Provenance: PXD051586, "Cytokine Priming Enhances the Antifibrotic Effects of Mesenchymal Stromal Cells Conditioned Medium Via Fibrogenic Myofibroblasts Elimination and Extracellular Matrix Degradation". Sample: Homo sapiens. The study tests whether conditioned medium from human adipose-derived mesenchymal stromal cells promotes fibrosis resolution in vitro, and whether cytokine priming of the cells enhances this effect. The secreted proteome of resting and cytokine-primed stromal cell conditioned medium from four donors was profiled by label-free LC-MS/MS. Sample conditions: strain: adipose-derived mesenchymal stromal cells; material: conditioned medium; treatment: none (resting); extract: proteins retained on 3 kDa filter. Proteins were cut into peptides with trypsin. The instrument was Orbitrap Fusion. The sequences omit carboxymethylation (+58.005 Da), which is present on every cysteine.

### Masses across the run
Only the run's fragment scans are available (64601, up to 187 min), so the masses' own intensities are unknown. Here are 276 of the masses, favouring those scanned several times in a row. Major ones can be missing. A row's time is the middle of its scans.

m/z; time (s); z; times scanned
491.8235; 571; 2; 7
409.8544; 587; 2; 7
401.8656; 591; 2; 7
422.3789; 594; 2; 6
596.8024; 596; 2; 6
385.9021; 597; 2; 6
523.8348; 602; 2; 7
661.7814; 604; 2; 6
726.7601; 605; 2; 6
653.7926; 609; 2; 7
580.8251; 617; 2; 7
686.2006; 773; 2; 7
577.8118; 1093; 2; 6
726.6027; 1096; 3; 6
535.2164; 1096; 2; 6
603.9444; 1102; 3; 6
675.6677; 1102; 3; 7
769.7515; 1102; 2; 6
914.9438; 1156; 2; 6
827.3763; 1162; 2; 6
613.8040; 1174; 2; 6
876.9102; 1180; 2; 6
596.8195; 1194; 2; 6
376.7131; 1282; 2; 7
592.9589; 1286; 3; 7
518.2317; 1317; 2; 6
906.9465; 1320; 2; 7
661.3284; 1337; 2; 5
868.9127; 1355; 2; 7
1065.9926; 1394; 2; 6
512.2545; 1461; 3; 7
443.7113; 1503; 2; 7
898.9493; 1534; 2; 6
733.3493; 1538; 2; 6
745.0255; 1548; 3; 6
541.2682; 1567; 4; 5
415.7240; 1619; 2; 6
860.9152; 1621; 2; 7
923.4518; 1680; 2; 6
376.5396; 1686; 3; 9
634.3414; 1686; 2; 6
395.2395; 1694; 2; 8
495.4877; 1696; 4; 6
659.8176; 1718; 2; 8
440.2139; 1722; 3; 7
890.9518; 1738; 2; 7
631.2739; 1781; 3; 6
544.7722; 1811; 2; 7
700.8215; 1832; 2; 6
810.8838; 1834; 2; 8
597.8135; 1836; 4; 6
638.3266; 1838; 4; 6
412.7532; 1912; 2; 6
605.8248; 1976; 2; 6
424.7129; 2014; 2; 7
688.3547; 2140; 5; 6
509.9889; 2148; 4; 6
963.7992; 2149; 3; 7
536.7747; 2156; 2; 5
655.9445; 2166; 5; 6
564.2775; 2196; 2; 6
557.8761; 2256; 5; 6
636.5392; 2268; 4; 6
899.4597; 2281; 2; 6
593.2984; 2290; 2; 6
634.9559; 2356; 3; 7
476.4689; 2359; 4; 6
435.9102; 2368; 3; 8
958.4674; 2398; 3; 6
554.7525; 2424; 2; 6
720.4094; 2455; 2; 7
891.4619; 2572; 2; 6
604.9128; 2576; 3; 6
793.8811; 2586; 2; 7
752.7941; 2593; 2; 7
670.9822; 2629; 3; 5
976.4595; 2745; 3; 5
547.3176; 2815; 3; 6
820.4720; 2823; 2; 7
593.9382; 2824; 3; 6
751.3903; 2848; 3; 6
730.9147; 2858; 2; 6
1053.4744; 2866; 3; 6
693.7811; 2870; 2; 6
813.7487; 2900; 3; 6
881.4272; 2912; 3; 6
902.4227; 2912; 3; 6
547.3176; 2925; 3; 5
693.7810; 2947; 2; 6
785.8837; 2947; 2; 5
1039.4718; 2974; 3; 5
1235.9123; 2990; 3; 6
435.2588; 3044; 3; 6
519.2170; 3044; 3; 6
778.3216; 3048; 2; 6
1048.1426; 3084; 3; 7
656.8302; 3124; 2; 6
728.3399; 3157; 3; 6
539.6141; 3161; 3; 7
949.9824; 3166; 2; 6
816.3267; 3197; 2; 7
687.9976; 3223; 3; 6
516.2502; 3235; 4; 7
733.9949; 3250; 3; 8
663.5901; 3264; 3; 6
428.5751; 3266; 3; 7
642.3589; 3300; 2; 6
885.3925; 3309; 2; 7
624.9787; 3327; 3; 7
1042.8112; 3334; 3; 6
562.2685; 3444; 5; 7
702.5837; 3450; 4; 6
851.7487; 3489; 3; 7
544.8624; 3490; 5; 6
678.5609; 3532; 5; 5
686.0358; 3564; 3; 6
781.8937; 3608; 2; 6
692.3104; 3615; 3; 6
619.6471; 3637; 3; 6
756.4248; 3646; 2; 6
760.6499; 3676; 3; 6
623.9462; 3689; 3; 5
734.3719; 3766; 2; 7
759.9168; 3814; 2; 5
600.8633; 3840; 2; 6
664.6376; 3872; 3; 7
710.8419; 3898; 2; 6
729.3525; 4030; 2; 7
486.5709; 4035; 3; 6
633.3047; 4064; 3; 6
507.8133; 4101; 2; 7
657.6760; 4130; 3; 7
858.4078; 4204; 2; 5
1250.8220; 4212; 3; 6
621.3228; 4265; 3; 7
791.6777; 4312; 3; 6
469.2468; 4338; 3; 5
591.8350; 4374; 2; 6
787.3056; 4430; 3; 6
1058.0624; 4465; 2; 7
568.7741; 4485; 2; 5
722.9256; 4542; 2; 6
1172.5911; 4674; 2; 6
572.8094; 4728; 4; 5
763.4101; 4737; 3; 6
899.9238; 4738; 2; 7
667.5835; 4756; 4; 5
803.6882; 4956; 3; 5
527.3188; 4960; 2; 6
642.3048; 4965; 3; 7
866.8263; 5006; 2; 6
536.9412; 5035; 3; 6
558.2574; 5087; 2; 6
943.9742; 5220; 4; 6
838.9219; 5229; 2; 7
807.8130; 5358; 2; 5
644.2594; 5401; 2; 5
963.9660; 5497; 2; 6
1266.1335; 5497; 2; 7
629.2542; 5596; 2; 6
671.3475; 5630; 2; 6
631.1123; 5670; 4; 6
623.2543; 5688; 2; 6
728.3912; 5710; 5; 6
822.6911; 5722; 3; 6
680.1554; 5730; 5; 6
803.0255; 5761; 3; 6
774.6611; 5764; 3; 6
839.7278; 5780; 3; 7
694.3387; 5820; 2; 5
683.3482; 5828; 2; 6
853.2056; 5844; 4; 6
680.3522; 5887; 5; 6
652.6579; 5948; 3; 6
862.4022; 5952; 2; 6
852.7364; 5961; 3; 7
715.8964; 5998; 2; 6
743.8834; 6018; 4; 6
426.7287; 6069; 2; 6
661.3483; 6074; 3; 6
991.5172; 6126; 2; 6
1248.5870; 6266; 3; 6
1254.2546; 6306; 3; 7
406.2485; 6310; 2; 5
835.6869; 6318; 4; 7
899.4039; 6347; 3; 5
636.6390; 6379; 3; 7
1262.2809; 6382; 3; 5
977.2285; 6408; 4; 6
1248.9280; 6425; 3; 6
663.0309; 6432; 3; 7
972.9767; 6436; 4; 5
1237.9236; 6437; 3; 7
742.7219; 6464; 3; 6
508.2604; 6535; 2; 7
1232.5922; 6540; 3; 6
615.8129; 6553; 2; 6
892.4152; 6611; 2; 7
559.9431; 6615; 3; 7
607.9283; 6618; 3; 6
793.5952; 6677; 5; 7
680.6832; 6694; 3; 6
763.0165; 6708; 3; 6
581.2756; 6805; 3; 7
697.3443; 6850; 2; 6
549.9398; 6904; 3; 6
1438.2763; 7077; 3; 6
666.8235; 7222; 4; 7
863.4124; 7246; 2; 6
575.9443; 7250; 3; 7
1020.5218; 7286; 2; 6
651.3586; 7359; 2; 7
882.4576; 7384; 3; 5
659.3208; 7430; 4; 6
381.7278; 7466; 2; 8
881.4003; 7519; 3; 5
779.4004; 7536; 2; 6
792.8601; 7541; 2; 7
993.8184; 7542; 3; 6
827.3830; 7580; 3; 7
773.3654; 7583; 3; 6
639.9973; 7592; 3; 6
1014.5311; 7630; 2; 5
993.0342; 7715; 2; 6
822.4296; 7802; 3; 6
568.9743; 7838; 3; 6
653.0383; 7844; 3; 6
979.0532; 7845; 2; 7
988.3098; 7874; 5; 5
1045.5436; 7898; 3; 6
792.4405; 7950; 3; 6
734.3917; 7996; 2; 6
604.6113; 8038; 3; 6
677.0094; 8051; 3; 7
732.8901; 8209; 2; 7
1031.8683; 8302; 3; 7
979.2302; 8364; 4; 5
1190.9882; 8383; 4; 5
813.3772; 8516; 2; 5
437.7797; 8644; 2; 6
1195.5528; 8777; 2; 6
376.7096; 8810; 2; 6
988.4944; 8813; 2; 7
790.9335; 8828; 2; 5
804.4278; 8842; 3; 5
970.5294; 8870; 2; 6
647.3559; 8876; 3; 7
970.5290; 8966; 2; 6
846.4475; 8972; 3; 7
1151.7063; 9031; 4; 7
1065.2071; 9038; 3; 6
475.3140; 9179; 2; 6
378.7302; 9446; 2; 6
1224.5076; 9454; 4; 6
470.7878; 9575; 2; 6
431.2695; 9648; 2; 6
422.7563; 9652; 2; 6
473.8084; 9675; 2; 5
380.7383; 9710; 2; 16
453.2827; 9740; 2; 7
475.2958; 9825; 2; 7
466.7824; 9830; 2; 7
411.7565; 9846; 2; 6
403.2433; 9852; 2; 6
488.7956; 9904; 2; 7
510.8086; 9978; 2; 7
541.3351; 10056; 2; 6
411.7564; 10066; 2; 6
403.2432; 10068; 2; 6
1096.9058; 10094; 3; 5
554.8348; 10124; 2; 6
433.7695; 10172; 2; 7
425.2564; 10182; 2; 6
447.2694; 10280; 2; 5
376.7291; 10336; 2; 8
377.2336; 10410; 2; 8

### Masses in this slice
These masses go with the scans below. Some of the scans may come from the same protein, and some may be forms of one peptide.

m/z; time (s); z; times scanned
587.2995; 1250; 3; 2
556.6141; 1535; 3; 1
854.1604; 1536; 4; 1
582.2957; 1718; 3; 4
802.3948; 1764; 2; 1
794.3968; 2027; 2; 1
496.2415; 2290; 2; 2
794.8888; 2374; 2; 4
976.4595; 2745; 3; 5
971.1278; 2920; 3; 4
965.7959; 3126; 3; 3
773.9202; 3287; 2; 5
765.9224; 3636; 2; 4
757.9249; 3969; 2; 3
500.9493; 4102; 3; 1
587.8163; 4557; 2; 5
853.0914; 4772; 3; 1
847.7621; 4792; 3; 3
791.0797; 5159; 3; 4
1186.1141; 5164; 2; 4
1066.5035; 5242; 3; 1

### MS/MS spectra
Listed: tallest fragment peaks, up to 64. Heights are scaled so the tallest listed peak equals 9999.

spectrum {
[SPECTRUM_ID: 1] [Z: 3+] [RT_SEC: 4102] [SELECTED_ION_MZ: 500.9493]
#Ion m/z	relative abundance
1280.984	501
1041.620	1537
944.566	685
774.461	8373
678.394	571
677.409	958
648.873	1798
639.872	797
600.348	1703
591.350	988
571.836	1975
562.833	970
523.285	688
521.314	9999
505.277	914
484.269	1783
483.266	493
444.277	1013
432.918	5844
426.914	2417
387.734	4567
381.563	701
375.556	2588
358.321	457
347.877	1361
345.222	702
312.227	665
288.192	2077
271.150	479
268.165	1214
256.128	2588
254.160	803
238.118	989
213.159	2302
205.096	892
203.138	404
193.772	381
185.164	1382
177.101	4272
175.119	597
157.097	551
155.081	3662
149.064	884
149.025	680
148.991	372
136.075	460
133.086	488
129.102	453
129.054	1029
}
Call: GFPGTPGLPGFKGIR (prob. 99%)
From: Collagen alpha-2(I) chain (COL1A2, P08123)
Peak annotations:
y10(2+)	521.314
y7	774.461
y13(3+)	432.918
y7(2+)	387.734
a2	177.101
int PG	155.081
int PGT	256.128
y11(2+)	571.836
y13(2+)	648.873
y12(2+)	600.348
y10	1041.620
int PGL	268.165
y8(2+)	444.277
int PGT-H2O	238.118
y11-H2O(2+)	562.833
y6	677.409
b2	205.096
y13-H2O(2+)	639.872
y3	345.222
int PGTPGL	523.285
y9	944.566
y1	175.119

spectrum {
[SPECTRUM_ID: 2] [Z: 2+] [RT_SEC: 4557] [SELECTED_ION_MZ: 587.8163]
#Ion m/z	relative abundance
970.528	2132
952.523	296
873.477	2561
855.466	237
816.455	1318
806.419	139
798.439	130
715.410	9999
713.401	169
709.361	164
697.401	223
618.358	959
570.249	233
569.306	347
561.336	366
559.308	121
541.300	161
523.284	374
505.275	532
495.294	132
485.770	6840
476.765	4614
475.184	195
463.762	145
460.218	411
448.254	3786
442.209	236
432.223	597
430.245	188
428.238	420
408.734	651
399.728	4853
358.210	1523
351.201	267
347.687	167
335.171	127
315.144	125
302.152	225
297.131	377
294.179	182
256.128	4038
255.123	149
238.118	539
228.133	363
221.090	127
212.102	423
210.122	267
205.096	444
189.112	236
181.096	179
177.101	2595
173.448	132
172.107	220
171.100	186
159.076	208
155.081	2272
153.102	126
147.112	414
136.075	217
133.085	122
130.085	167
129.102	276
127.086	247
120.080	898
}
Against scan 1, this peptide measures about 326.21 Da lighter. Shared peaks include that scan's b2. Shifted by that mass, divided by the ion's charge: scan 1's y6 to 351.201 (y3 here), y7 to 448.254 (y4 here), y9 to 618.358 (y6 here), y10 to 715.410 (y7 here), y10(2+) to 358.210 (y7(2+) here).
Call: GFPGTPGLPGFK (prob. 99%)
From: Collagen alpha-2(I) chain (COL1A2, P08123)
Peak annotations:
y7	715.410
y10(2+)	485.770
y8-H2O(2+)	399.728
y10-H2O(2+)	476.765
int PGT	256.128
y4	448.254
a2	177.101
y9	873.477
int PG	155.081
y10	970.528
y7(2+)	358.210
y8	816.455
y6	618.358
F immonium	120.080
y8(2+)	408.734
a5	432.223
int PGT-H2O	238.118
b2	205.096
y9-H2O(2+)	428.238
y1	147.112
b5	460.218
int PGTPGL	523.284
y5	561.336
int PGLPGF	569.306
y10-H2O	952.523
y1-H2O	129.102
y3	351.201
int PG-CO	127.086
y9-H2O	855.466
b5-H2O	442.209
b3	302.152
int GT	159.076
y4-H2O	430.245
y2	294.179
y1-NH3	130.085
b8-H2O	709.361
b9-H2O	806.419
y8-H2O	798.439
y11(2+)	559.308

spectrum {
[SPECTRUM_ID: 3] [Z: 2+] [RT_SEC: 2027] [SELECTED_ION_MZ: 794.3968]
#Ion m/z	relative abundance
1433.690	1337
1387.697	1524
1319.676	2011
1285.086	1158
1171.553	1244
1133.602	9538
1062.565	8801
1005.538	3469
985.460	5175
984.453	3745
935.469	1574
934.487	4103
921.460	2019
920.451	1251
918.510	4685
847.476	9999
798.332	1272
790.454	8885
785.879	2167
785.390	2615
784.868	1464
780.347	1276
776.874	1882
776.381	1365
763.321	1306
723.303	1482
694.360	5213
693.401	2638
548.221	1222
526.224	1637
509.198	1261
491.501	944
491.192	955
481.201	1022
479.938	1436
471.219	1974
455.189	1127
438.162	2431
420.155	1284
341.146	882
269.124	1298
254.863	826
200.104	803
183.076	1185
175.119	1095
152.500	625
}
Call: GPNGEAGSAGPPGPPGLR (prob. 99%)
From: Collagen alpha-2(I) chain (COL1A2, P08123)
Peak annotations:
y9	847.476
y13	1133.602
y8	790.454
y12	1062.565
y10	918.510
y11	1005.538
y7	693.401
prec-H2O(2+)	785.390
b5-NH3	438.162
prec-NH3(2+)	785.879
y15	1319.676
b6	526.224
b9-H2O	723.303
b3	269.124
b10	798.332
b6-NH3	509.198
b5	455.189
y1	175.119

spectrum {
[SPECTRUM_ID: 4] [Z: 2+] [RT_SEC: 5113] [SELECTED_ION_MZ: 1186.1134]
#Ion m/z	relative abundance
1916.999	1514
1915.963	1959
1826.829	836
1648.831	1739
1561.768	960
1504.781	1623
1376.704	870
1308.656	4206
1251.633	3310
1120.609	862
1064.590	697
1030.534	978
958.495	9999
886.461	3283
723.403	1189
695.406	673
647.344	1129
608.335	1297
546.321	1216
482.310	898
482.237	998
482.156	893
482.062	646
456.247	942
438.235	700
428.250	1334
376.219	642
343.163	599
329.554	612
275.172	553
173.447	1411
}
Call: GEVGLPGLSGPVGPPGNPGAN[+0.9840]GLTGAK (prob. 85%); or another sequence or form (prob. 15%)
From: Collagen alpha-2(I) chain (COL1A2, P08123)
Peak annotations:
y22(2+)	958.495
y15	1308.656
y14	1251.633
y10	886.461
y22	1915.963
y19	1648.831
y17	1504.781
a5	428.250
y6	546.321
b8	723.403
b5	456.247
b13	1120.609
b5-H2O	438.235
a8	695.406
y4	376.219
b4	343.163
y3	275.172

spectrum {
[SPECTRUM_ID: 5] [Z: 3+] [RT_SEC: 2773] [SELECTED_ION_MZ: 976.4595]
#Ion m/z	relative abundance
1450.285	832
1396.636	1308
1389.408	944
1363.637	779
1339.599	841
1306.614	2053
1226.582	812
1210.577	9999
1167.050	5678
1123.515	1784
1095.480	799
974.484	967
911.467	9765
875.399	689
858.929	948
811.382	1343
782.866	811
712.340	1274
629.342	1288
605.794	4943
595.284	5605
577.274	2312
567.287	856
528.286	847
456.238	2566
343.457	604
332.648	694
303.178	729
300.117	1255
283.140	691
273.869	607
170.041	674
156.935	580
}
Call: GPP[+15.9949]GAAGAPGPQGFQGPAGEP[+15.9949]GEPGQTGPAGAR (prob. 35%); or another sequence or form (prob. 65%)
From: Collagen alpha-2(I) chain (COL1A2, P08123), if the peptide is right
Peak annotations:
y13	1210.577
y10	911.467
y25(2+)	1167.050
b8	595.284
y13(2+)	605.794
y10(2+)	456.238
b8-H2O	577.274
b15	1306.614
y18(2+)	811.382
y15	1396.636
y7	629.342
int GEP[+15.9949]	300.117
a8	567.287
y6	528.286
y17(2+)	782.866
b16	1363.637
y3	303.178
int GPQ	283.140
y19(2+)	875.399

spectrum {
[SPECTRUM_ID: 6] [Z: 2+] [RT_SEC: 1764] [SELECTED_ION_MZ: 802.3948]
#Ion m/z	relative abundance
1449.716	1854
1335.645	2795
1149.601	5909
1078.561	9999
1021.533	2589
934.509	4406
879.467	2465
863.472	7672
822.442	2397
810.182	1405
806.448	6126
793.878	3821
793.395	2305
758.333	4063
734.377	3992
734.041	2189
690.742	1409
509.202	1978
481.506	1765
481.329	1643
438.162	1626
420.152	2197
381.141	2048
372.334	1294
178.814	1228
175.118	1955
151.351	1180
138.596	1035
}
Call: GPNGEAGSAGPPGPP[+15.9949]GLR (prob. 35%); or GPNGEAGSAGPP[+15.9949]GPPGLR (prob. 35%); or another sequence or form (prob. 30%)
From: Collagen alpha-2(I) chain (COL1A2, P08123), if the peptide is right
Peak annotations for the first candidate:
y12	1078.561
y9	863.472
y8	806.448
y13	1149.601
y10	934.509
prec-NH3(2+)	793.878
y15	1335.645
y11	1021.533
prec-H2O(2+)	793.395
b6-NH3	509.202
y1	175.118
y16	1449.716
b5-NH3	438.162

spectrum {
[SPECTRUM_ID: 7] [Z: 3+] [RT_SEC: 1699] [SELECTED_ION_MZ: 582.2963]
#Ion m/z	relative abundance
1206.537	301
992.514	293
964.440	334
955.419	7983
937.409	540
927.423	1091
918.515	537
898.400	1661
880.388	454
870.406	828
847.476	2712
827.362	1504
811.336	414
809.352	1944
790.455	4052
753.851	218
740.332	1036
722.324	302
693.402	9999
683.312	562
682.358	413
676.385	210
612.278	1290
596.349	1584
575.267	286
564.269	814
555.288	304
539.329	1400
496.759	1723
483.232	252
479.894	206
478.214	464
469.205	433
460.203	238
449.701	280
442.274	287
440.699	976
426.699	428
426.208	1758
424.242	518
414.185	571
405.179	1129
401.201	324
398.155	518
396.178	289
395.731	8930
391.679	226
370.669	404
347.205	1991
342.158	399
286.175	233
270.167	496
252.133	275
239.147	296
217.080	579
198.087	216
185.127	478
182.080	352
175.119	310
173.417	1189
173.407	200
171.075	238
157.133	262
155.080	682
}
Relative to scan 3, the neutral mass is about 157.09 Da heavier. Shared peaks include that scan's y1, y7, y8, y9 and y10. Shifted by that mass: scan 3's b3 to 426.208 (b4 here), b5 to 612.278 (b6 here), b6 to 683.312 (b7 here), b10 to 955.419 (b11 here).
Call: RGPN[+0.9840]GEAGSAGPPGPPGLR (prob. 95%)
From: Collagen alpha-2(I) chain (COL1A2, P08123)
Peak annotations:
y7	693.402
y8(2+)	395.731
b11	955.419
y8	790.455
y9	847.476
y7(2+)	347.205
b9-H2O	809.352
b4	426.208
b10	898.400
y6	596.349
b9	827.362
y5	539.329
b6	612.278
b9-H2O(2+)	405.179
a11	927.423
b8	740.332
b10-H2O(2+)	440.699
a10	870.406
int GP	155.080
b9(2+)	414.185
b7	683.312
b11-H2O	937.409
y10	918.515
y9(2+)	424.242
y5(2+)	270.167
b11(2+)	478.214
b10-H2O	880.388
b11-H2O(2+)	469.205
b8(2+)	370.669
b7(2+)	342.158
y1	175.119
b8-H2O	722.324
b14	1206.537
y4	442.274
b13(2+)	575.267
b10(2+)	449.701
int GPP	252.133
b5	483.232

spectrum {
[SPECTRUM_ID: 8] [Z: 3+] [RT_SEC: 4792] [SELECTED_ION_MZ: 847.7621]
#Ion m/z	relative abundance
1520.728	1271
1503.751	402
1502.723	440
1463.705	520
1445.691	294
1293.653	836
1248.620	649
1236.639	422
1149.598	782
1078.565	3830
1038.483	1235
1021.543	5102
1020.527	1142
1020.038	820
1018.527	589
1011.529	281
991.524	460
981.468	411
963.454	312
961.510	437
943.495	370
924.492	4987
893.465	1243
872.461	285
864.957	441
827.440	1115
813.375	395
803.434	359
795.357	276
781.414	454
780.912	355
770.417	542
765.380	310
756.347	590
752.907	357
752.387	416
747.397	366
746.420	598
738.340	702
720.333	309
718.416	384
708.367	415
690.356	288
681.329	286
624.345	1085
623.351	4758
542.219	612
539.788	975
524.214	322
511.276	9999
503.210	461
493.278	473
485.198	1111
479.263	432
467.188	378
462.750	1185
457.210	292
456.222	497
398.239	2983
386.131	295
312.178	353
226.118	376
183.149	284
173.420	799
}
Call: GSDGSVGPVGPAGPIGSAGPPGFPGAPGPK (prob. 99%)
From: Collagen alpha-2(I) chain (COL1A2, P08123)
Peak annotations:
y11(2+)	511.276
y11	1021.543
y10	924.492
y7	623.351
y12	1078.565
y4	398.239
b19	1520.728
y21(2+)	893.465
b13	1038.483
y10(2+)	462.750
y9	827.440
b6-H2O	485.198
y12(2+)	539.788
y15	1293.653
y24(2+)	1020.038
y13	1149.598
b9-H2O	738.340
b15	1248.620
b7-H2O	542.219
b9	756.347
y8	770.417
b18	1463.705
int PGFPG	456.222
int PAGPIG	493.278
b6	503.210
y23(2+)	991.524
y18(2+)+i	781.414
y20(2+)	864.957
b19-H2O	1502.723
int PVGPAG	479.263
y14	1236.639
b12	981.468
b10	813.375
int GPA	226.118
y18(2+)	780.912
y7(2+)	312.178
b12-H2O	963.454
b5-H2O	386.131
b18-H2O	1445.691
y24-NH3(2+)	1011.529
b10-H2O	795.357

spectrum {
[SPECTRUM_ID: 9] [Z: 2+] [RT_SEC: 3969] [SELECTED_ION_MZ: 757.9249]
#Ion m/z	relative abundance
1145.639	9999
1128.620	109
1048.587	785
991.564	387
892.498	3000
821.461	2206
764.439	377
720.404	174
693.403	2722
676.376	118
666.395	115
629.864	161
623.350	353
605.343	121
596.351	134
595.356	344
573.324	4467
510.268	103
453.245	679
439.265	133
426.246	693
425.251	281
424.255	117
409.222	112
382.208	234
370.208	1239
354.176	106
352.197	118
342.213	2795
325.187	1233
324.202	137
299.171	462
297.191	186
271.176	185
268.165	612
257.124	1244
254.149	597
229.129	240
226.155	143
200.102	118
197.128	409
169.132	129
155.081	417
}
Call: GAAGLPGVAGAPGLPGPR (prob. 99%)
From: Collagen alpha-2(I) chain (COL1A2, P08123)
Peak annotations:
y13	1145.639
y13(2+)	573.324
y10	892.498
a5	342.213
y7	693.403
y9	821.461
b4	257.124
b5	370.208
int GLPG	325.187
y12	1048.587
y4	426.246
int PGVAGA	453.245
int GLP	268.165
int PGV	254.149
int VAGA	299.171
int PG	155.081
y11	991.564
y8	764.439
b8	623.350
a8	595.356
a4	229.129
int PGVAG	382.208
y14(2+)	629.864
y6	596.351
b8-H2O	605.343
b3	200.102
b5-H2O	352.197
b9-H2O	676.376
y4-NH3	409.222
y13-NH3	1128.620

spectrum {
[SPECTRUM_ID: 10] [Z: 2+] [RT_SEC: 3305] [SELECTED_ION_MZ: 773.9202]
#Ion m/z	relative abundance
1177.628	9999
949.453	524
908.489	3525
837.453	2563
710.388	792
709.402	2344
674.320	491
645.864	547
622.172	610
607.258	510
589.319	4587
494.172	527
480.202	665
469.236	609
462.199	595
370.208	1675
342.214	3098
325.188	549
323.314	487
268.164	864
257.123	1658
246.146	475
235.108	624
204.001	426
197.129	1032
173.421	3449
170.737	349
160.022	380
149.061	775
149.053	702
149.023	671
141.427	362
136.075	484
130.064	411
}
Call: GAAGLP[+15.9949]GVAGAP[+15.9949]GLPGPR (prob. 20%); or GAAGLP[+15.9949]GVAGAPGLP[+15.9949]GPR (prob. 20%); or another sequence or form (prob. 60%)
From: Collagen alpha-2(I) chain (COL1A2, P08123), if the peptide is right
Peak annotations for the first candidate:
y13	1177.628
y13(2+)	589.319
y10	908.489
a5	342.214
y9	837.453
y7	709.402
b5	370.208
b4	257.123
int GLP	268.164
b9	710.388
int GLPG	325.188
y14(2+)	645.864

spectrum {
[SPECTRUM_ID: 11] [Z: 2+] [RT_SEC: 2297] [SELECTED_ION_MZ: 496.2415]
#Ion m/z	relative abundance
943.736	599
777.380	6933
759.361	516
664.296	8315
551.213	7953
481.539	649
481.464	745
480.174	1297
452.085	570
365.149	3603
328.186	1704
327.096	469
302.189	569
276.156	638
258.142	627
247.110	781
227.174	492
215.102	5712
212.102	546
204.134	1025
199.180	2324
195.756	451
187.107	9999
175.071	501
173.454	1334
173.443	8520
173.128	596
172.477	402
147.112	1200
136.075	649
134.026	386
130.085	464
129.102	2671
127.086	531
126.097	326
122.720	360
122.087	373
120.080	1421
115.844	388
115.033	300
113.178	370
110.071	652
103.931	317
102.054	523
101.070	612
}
Call: DVIIADCGK (prob. 99%)
From: Peptidyl-prolyl cis-trans isomerase B (PPIB, P23284)
Peak annotations:
a2	187.107
y6	664.296
y5	551.213
y7	777.380
b2	215.102
y3	365.149
y1-H2O	129.102
int II-CO	199.180
b3	328.186
y4	480.174
y1	147.112
y2	204.134
int II	227.174
y1-NH3	130.085

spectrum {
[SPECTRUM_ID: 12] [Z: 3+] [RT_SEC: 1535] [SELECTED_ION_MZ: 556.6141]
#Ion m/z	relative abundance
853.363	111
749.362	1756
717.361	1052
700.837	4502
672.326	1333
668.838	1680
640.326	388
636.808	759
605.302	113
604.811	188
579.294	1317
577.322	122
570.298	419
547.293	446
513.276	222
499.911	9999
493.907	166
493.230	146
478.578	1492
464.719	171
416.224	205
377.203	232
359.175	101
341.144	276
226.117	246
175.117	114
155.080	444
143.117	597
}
Call: GLPGADGRAGVM[+15.9949]GPPGSR (prob. 99%)
From: Collagen alpha-2(I) chain (COL1A2, P08123)
Peak annotations:
y16(3+)	499.911
y15(2+)	700.837
y16(2+)	749.362
y15-CH4SO(2+)	668.838
y14(2+)	672.326
y12(2+)	579.294
y16-CH4SO(2+)	717.361
y13(2+)	636.808
a2	143.117
y12-CH4SO(2+)	547.293
y6	570.298
y14-CH4SO(2+)	640.326
int PGAD	341.144
int PGA	226.117
y5	513.276
y4	416.224
y13-CH4SO(2+)	604.811
y1	175.117

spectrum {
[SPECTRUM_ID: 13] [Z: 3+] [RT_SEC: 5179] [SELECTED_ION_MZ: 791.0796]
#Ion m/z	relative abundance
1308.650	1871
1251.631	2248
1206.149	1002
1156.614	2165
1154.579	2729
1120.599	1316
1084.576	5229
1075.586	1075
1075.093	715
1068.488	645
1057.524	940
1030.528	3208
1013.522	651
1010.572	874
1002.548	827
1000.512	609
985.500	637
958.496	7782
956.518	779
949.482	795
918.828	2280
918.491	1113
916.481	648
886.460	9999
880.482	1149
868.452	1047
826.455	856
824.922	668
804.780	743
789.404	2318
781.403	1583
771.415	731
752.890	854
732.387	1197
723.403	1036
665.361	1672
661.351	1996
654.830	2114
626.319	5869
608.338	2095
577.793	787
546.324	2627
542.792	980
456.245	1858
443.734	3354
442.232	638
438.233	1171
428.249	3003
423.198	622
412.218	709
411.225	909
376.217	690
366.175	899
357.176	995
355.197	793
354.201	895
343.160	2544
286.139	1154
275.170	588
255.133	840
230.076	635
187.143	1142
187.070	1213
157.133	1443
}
Same neutral mass as scan 4, at another charge. Recurring here: scan 4's b13, y3, y4, y6, y10, y14, y15 and y22(2+).
Call: GEVGLPGLSGPVGPPGNPGAN[+0.9840]GLTGAK (prob. 99%)
From: Collagen alpha-2(I) chain (COL1A2, P08123)
Peak annotations:
y10	886.460
y22(2+)	958.496
y14(2+)	626.319
y25-NH3(2+)	1084.576
y10(2+)	443.734
a5	428.249
y13	1154.579
y6	546.324
b4	343.160
y9	789.404
y14	1251.631
y15(2+)	654.830
y7	661.351
y15	1308.650
b5	456.245
y18(2+)	781.403
b13	1120.599
b2	187.070
y8	732.387
b5-H2O	438.233
b3	286.139
y10-H2O	868.452
b8	723.403
int AN[+0.9840]GL	357.176
y12	1057.524
int PPGN	366.175
y17(2+)	752.890
y22-H2O(2+)	949.482
int PGLS	355.197
y13(2+)	577.793
int PGLSG	412.218
y4	376.217
y19(2+)	824.922
int PGNPG	423.198
y11	1000.512
y3	275.170

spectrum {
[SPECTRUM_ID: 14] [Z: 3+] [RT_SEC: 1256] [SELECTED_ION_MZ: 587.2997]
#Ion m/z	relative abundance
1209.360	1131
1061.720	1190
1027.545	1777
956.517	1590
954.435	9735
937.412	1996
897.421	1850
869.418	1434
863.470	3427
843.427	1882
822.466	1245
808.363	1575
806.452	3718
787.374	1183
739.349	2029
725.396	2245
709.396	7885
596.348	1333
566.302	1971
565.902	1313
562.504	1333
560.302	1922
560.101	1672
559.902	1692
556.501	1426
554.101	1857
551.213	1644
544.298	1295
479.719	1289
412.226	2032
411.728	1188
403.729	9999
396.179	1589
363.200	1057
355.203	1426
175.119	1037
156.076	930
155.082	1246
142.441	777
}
Call: RGPNGEAGSAGPP[+15.9949]GPPGLR (prob. 35%); or another sequence or form (prob. 65%)
From: Collagen alpha-2(I) chain (COL1A2, P08123), if the peptide is right
Peak annotations:
y8(2+)	403.729
b11	954.435
y7	709.396
y8	806.452
y9	863.470
b8	739.349
b11-NH3	937.412
y13-H2O(2+)	566.302
b10	897.421
b9-H2O	808.363
a10	869.418
y7(2+)	355.203
y6	596.348
int GP	155.082
y1	175.119

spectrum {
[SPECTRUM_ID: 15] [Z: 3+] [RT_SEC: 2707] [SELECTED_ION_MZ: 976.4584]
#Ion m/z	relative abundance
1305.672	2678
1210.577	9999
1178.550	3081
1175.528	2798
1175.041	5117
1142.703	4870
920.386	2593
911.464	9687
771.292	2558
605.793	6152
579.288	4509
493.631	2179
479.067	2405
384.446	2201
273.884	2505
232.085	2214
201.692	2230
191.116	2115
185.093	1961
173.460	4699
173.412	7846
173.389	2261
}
Call: GPPGAAGAP[+15.9949]GPQGFQGPAGEP[+15.9949]GEPGQTGPAGAR (prob. 35%); or another sequence or form (prob. 65%)
From: Collagen alpha-2(I) chain (COL1A2, P08123), if the peptide is right
Peak annotations:
y13	1210.577
y10	911.464
y13(2+)	605.793
y25(2+)	1175.041
b8	579.288
b14	1178.550
int AP[+15.9949]	185.093

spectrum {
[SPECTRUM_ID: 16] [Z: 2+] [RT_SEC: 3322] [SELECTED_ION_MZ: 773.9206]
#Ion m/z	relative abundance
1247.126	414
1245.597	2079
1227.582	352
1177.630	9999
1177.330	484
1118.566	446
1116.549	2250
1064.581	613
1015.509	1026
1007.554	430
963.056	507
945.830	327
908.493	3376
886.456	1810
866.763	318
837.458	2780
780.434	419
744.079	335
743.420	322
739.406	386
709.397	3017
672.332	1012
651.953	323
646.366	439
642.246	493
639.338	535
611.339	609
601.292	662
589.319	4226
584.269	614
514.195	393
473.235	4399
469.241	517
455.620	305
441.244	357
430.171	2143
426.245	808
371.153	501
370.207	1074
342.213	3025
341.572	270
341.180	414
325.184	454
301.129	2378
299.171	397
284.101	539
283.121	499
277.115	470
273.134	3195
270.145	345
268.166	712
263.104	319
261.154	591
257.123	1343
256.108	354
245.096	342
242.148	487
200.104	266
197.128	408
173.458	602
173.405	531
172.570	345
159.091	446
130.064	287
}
Against scan 9, the neutral mass is about 31.99 Da heavier. Recurring here: that scan's b3, b4, b5 and y4. Shifted by that mass, divided by the ion's charge: scan 9's y13 to 1177.630, y13(2+) to 589.319.
Call: GAAGLP[+15.9949]GVAGAP[+15.9949]GLPGPR (prob. 70%); or another sequence or form (prob. 30%)
From: Collagen alpha-2(I) chain (COL1A2, P08123), if the peptide is right
Peak annotations:
y13	1177.630
y13(2+)	589.319
y10	908.493
a5	342.213
y7	709.397
y9	837.458
b4	257.123
b5	370.207
y4	426.245
int GLP	268.166
y12	1064.581
b8	639.338
int P[+15.9949]GVAGA	469.241
int AGL	242.148
int GLPG	325.184
y11	1007.554
y8	780.434
int GLP[+15.9949]G	341.180
int VAGA	299.171
int P[+15.9949]GV	270.145
b3	200.104

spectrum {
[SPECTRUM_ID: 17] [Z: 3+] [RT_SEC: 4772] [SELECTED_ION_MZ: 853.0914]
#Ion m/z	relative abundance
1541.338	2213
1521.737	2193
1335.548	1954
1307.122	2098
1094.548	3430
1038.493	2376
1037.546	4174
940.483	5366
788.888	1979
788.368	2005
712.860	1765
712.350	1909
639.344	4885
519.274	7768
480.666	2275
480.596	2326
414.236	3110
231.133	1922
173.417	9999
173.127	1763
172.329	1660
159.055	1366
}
Call: GSDGSVGPVGPAGPIGSAGPPGFPGAP[+15.9949]GPK (prob. 35%); or another sequence or form (prob. 65%)
From: Collagen alpha-2(I) chain (COL1A2, P08123), if the peptide is right
Peak annotations:
y11(2+)	519.274
y10	940.483
y7	639.344
y11	1037.546
y12	1094.548
y4	414.236
b13	1038.493

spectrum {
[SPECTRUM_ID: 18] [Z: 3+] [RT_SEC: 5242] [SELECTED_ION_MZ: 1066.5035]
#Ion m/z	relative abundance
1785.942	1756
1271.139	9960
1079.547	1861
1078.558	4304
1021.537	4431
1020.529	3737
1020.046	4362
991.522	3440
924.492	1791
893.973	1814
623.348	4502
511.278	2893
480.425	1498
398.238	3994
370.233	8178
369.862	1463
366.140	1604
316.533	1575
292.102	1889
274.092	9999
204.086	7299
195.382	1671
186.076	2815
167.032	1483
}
Call: no confident match

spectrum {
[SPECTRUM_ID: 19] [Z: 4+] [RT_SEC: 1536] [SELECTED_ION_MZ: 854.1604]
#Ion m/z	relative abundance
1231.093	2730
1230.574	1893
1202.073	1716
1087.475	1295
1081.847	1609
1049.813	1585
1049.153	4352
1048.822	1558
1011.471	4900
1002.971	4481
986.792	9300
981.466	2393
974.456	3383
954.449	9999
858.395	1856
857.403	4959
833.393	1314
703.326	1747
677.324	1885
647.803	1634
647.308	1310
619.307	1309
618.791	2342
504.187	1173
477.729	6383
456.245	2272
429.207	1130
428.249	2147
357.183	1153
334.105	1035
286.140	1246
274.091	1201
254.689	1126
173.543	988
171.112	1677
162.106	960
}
Call: GLVGEPGPAGSKGESGNKGEPGSAGPQGPPGPSGEEGK (prob. 60%); or another sequence or form (prob. 40%)
From: Collagen alpha-2(I) chain (COL1A2, P08123), if the peptide is right
Peak annotations:
y10	954.449
y33(3+)	986.792
y10(2+)	477.729
y9	857.403
y11	1011.471
y35(3+)+i	1049.153
y13(2+)	618.791
b5	456.245
a5	428.249
b28(2+)	1230.574
y7	703.326
b27(2+)	1202.073
b2	171.112
y36(3+)	1081.847
y35(3+)	1048.822
y14(2+)	647.308
int VGE	286.140
y9(2+)	429.207

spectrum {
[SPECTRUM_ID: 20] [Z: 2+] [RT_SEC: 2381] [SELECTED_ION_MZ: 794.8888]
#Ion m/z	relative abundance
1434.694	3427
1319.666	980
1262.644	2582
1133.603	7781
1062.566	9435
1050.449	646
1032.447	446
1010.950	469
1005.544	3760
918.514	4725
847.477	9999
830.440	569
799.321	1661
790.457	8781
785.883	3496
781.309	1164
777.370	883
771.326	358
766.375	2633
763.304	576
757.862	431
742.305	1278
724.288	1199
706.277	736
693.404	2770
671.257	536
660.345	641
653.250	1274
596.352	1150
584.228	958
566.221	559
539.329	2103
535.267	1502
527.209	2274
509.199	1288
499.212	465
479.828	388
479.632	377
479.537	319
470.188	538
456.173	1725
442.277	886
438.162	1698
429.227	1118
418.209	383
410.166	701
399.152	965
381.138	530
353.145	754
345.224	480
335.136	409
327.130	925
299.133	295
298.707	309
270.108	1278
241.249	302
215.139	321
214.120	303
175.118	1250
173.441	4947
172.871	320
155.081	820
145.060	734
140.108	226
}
Compared with scan 3, the neutral mass is about 0.98 Da heavier. Shared peaks include that scan's y7, y8, y9, y10, y11, y12, y13 and y15. Shifted by that mass: scan 3's b3 to 270.108, b5 to 456.173, b6 to 527.209, b10 to 799.321.
Call: GPN[+0.9840]GEAGSAGPPGPPGLR (prob. 99%)
From: Collagen alpha-2(I) chain (COL1A2, P08123)
Peak annotations:
y9	847.477
y12	1062.566
y8	790.457
y13	1133.603
y10	918.514
y11	1005.544
prec-H2O(2+)	785.883
y16	1434.694
y7	693.404
y17(2+)	766.375
y14	1262.644
b6	527.209
y5	539.329
b5	456.173
b5-H2O	438.162
b10	799.321
b6-H2O	509.199
b3	270.108
b9	742.305
b8-H2O	653.250
y1	175.118
b9-H2O	724.288
b10-H2O	781.309
y6	596.352
y15	1319.666
int PN[+0.9840]GE	399.152
b7	584.228
b4	327.130
y4	442.277
b2	155.081
int GS	145.060
b13	1050.449
y15(2+)	660.345
b7-H2O	566.221
int PN[+0.9840]GEA	470.188
b8	671.257
y3	345.224
a6	499.212
b13-H2O	1032.447
y17-NH3(2+)	757.862
a10	771.326
a4	299.133

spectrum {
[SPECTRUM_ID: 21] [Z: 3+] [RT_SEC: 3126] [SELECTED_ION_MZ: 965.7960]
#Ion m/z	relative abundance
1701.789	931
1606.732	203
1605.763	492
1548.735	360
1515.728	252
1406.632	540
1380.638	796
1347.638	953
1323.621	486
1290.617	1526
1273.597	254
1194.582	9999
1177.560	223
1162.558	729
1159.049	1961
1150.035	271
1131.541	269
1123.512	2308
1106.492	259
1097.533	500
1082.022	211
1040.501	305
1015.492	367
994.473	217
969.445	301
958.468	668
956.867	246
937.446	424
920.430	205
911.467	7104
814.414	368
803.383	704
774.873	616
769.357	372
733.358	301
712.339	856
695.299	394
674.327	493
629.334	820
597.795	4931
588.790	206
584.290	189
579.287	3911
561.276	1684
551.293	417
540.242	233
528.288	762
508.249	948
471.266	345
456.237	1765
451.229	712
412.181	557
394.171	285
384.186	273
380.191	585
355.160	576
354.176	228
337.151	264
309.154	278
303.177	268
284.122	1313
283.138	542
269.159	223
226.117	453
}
Call: GPPGAAGAPGPQGFQGPAGEPGEPGQTGPAGAR (prob. 99%)
From: Collagen alpha-2(I) chain (COL1A2, P08123)
Peak annotations:
y13	1194.582
y10	911.467
y13(2+)	597.795
b8	579.287
y25(2+)	1159.049
y10(2+)	456.237
b8-H2O	561.276
b15	1290.617
int GEP	284.122
b16	1347.638
b7	508.249
b20	1701.789
y7	629.334
y15	1380.638
y6	528.288
b14	1162.558
b6	451.229
y18(2+)	803.383
b12	958.468
y17(2+)	774.873
b5	380.191
int PAGE	355.160
int EPGQ	412.181
int GPQ	283.138
y12	1097.533
y18	1605.763
y14	1323.621
int PQ	226.117
a8	551.293
y9	814.414
b13	1015.492
y17	1548.735
y5	471.266
y11	1040.501
b10	733.358
b4	309.154
int PGQT	384.186
y25-H2O(2+)	1150.035
y3	303.177
b15-NH3	1273.597
b18	1515.728
int QGPA	354.176
y13-NH3	1177.560
y13-H2O(2+)	588.790

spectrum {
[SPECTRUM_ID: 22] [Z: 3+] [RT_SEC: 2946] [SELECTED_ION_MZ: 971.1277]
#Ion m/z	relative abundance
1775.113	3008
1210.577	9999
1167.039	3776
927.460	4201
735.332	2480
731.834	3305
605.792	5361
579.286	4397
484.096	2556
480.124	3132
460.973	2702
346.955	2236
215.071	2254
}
Call: GPPGAAGAPGPQGFQGPAGEPGEP[+15.9949]GQTGPAGAR (prob. 30%); or another sequence or form (prob. 70%)
From: Collagen alpha-2(I) chain (COL1A2, P08123), if the peptide is right
Peak annotations:
y13	1210.577
y13(2+)	605.792
b8	579.286
y10	927.460
y25(2+)	1167.039

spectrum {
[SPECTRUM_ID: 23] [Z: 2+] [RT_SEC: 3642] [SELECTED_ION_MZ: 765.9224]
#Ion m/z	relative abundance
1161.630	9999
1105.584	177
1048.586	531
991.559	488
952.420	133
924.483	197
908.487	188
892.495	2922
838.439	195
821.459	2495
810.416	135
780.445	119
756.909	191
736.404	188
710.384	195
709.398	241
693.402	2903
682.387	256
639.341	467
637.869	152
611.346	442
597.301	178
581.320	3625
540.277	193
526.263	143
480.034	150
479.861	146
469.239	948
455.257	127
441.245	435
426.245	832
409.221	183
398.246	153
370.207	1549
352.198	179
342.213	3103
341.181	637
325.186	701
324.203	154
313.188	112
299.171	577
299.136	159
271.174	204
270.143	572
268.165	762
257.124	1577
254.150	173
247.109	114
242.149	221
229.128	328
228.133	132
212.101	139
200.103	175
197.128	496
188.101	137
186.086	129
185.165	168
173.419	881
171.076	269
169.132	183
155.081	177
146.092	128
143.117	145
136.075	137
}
Against scan 9, this peptide measures about 16.00 Da heavier. Recurring here: scan 9's b4, b5, y4, y7, y9, y10, y11 and y12. Moved by the same mass, divided by the ion's charge: that scan's b8 to 639.341, y13 to 1161.630, y13(2+) to 581.320, y14(2+) to 637.869.
Call: GAAGLP[+15.9949]GVAGAPGLPGPR (prob. 90%)
From: Collagen alpha-2(I) chain (COL1A2, P08123)
Peak annotations:
y13	1161.630
y13(2+)	581.320
a5	342.213
y10	892.495
y7	693.402
y9	821.459
b4	257.124
b5	370.207
int P[+15.9949]GVAGA	469.239
y4	426.245
int PGL	268.165
int GLPG	325.186
int GLP[+15.9949]G	341.181
int VAGA	299.171
int P[+15.9949]GV	270.143
y12	1048.586
y11	991.559
b8	639.341
a8	611.346
a4	229.128
int P[+15.9949]G	171.076
a9	682.387
int AGL	242.149
b11	838.439
b9	710.384
b7	540.277
prec-H2O(2+)	756.909
y4-NH3	409.221
b5-H2O	352.198
int PG	155.081
b14	1105.584
b3	200.103
y14(2+)	637.869
int GVA	228.133
int AAGL	313.188

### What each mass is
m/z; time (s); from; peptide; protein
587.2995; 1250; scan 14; RGPNGEAGSAGPP[+15.9949]GPPGLR (only a guess); COL1A2, if the peptide is right
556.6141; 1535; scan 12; GLPGADGRAGVM[+15.9949]GPPGSR; COL1A2
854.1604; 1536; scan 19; GLVGEPGPAGSKGESGNKGEPGSAGPQGPPGPSGEEGK (uncertain); COL1A2, if the peptide is right
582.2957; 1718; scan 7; RGPN[+0.9840]GEAGSAGPPGPPGLR; COL1A2
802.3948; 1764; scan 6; GPNGEAGSAGPPGPP[+15.9949]GLR (only a guess); COL1A2, if the peptide is right
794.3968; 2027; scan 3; GPNGEAGSAGPPGPPGLR; COL1A2
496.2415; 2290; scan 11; DVIIADCGK; PPIB
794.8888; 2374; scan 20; GPN[+0.9840]GEAGSAGPPGPPGLR; COL1A2
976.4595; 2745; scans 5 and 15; GPP[+15.9949]GAAGAPGPQGFQGPAGEP[+15.9949]GEPGQTGPAGAR (only a guess); COL1A2, if the peptide is right
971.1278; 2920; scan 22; GPPGAAGAPGPQGFQGPAGEPGEP[+15.9949]GQTGPAGAR (only a guess); COL1A2, if the peptide is right
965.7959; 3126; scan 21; GPPGAAGAPGPQGFQGPAGEPGEPGQTGPAGAR; COL1A2
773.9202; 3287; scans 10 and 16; GAAGLP[+15.9949]GVAGAP[+15.9949]GLPGPR (uncertain); COL1A2, if the peptide is right
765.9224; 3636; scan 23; GAAGLP[+15.9949]GVAGAPGLPGPR; COL1A2
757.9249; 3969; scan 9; GAAGLPGVAGAPGLPGPR; COL1A2
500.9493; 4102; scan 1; GFPGTPGLPGFKGIR; COL1A2
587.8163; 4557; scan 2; GFPGTPGLPGFK; COL1A2
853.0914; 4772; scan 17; GSDGSVGPVGPAGPIGSAGPPGFPGAP[+15.9949]GPK (only a guess); COL1A2, if the peptide is right
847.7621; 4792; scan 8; GSDGSVGPVGPAGPIGSAGPPGFPGAPGPK; COL1A2
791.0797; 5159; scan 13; GEVGLPGLSGPVGPPGNPGAN[+0.9840]GLTGAK; COL1A2
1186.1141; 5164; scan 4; GEVGLPGLSGPVGPPGNPGAN[+0.9840]GLTGAK; COL1A2
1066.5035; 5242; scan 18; not assigned; -

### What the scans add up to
- Scans 1, 2, 3, 4, 7, 8, 9, 12, 13, 20, 21 and 23: 9 peptides of Collagen alpha-2(I) chain (COL1A2, P08123). These scans cover residues 100-132, 166-180, 235-264, 283-327, 381-399 and 406-423 of its 1366 residues. Scans 5, 6, 10, 14, 15, 16, 17, 19 and 22 may belong here too.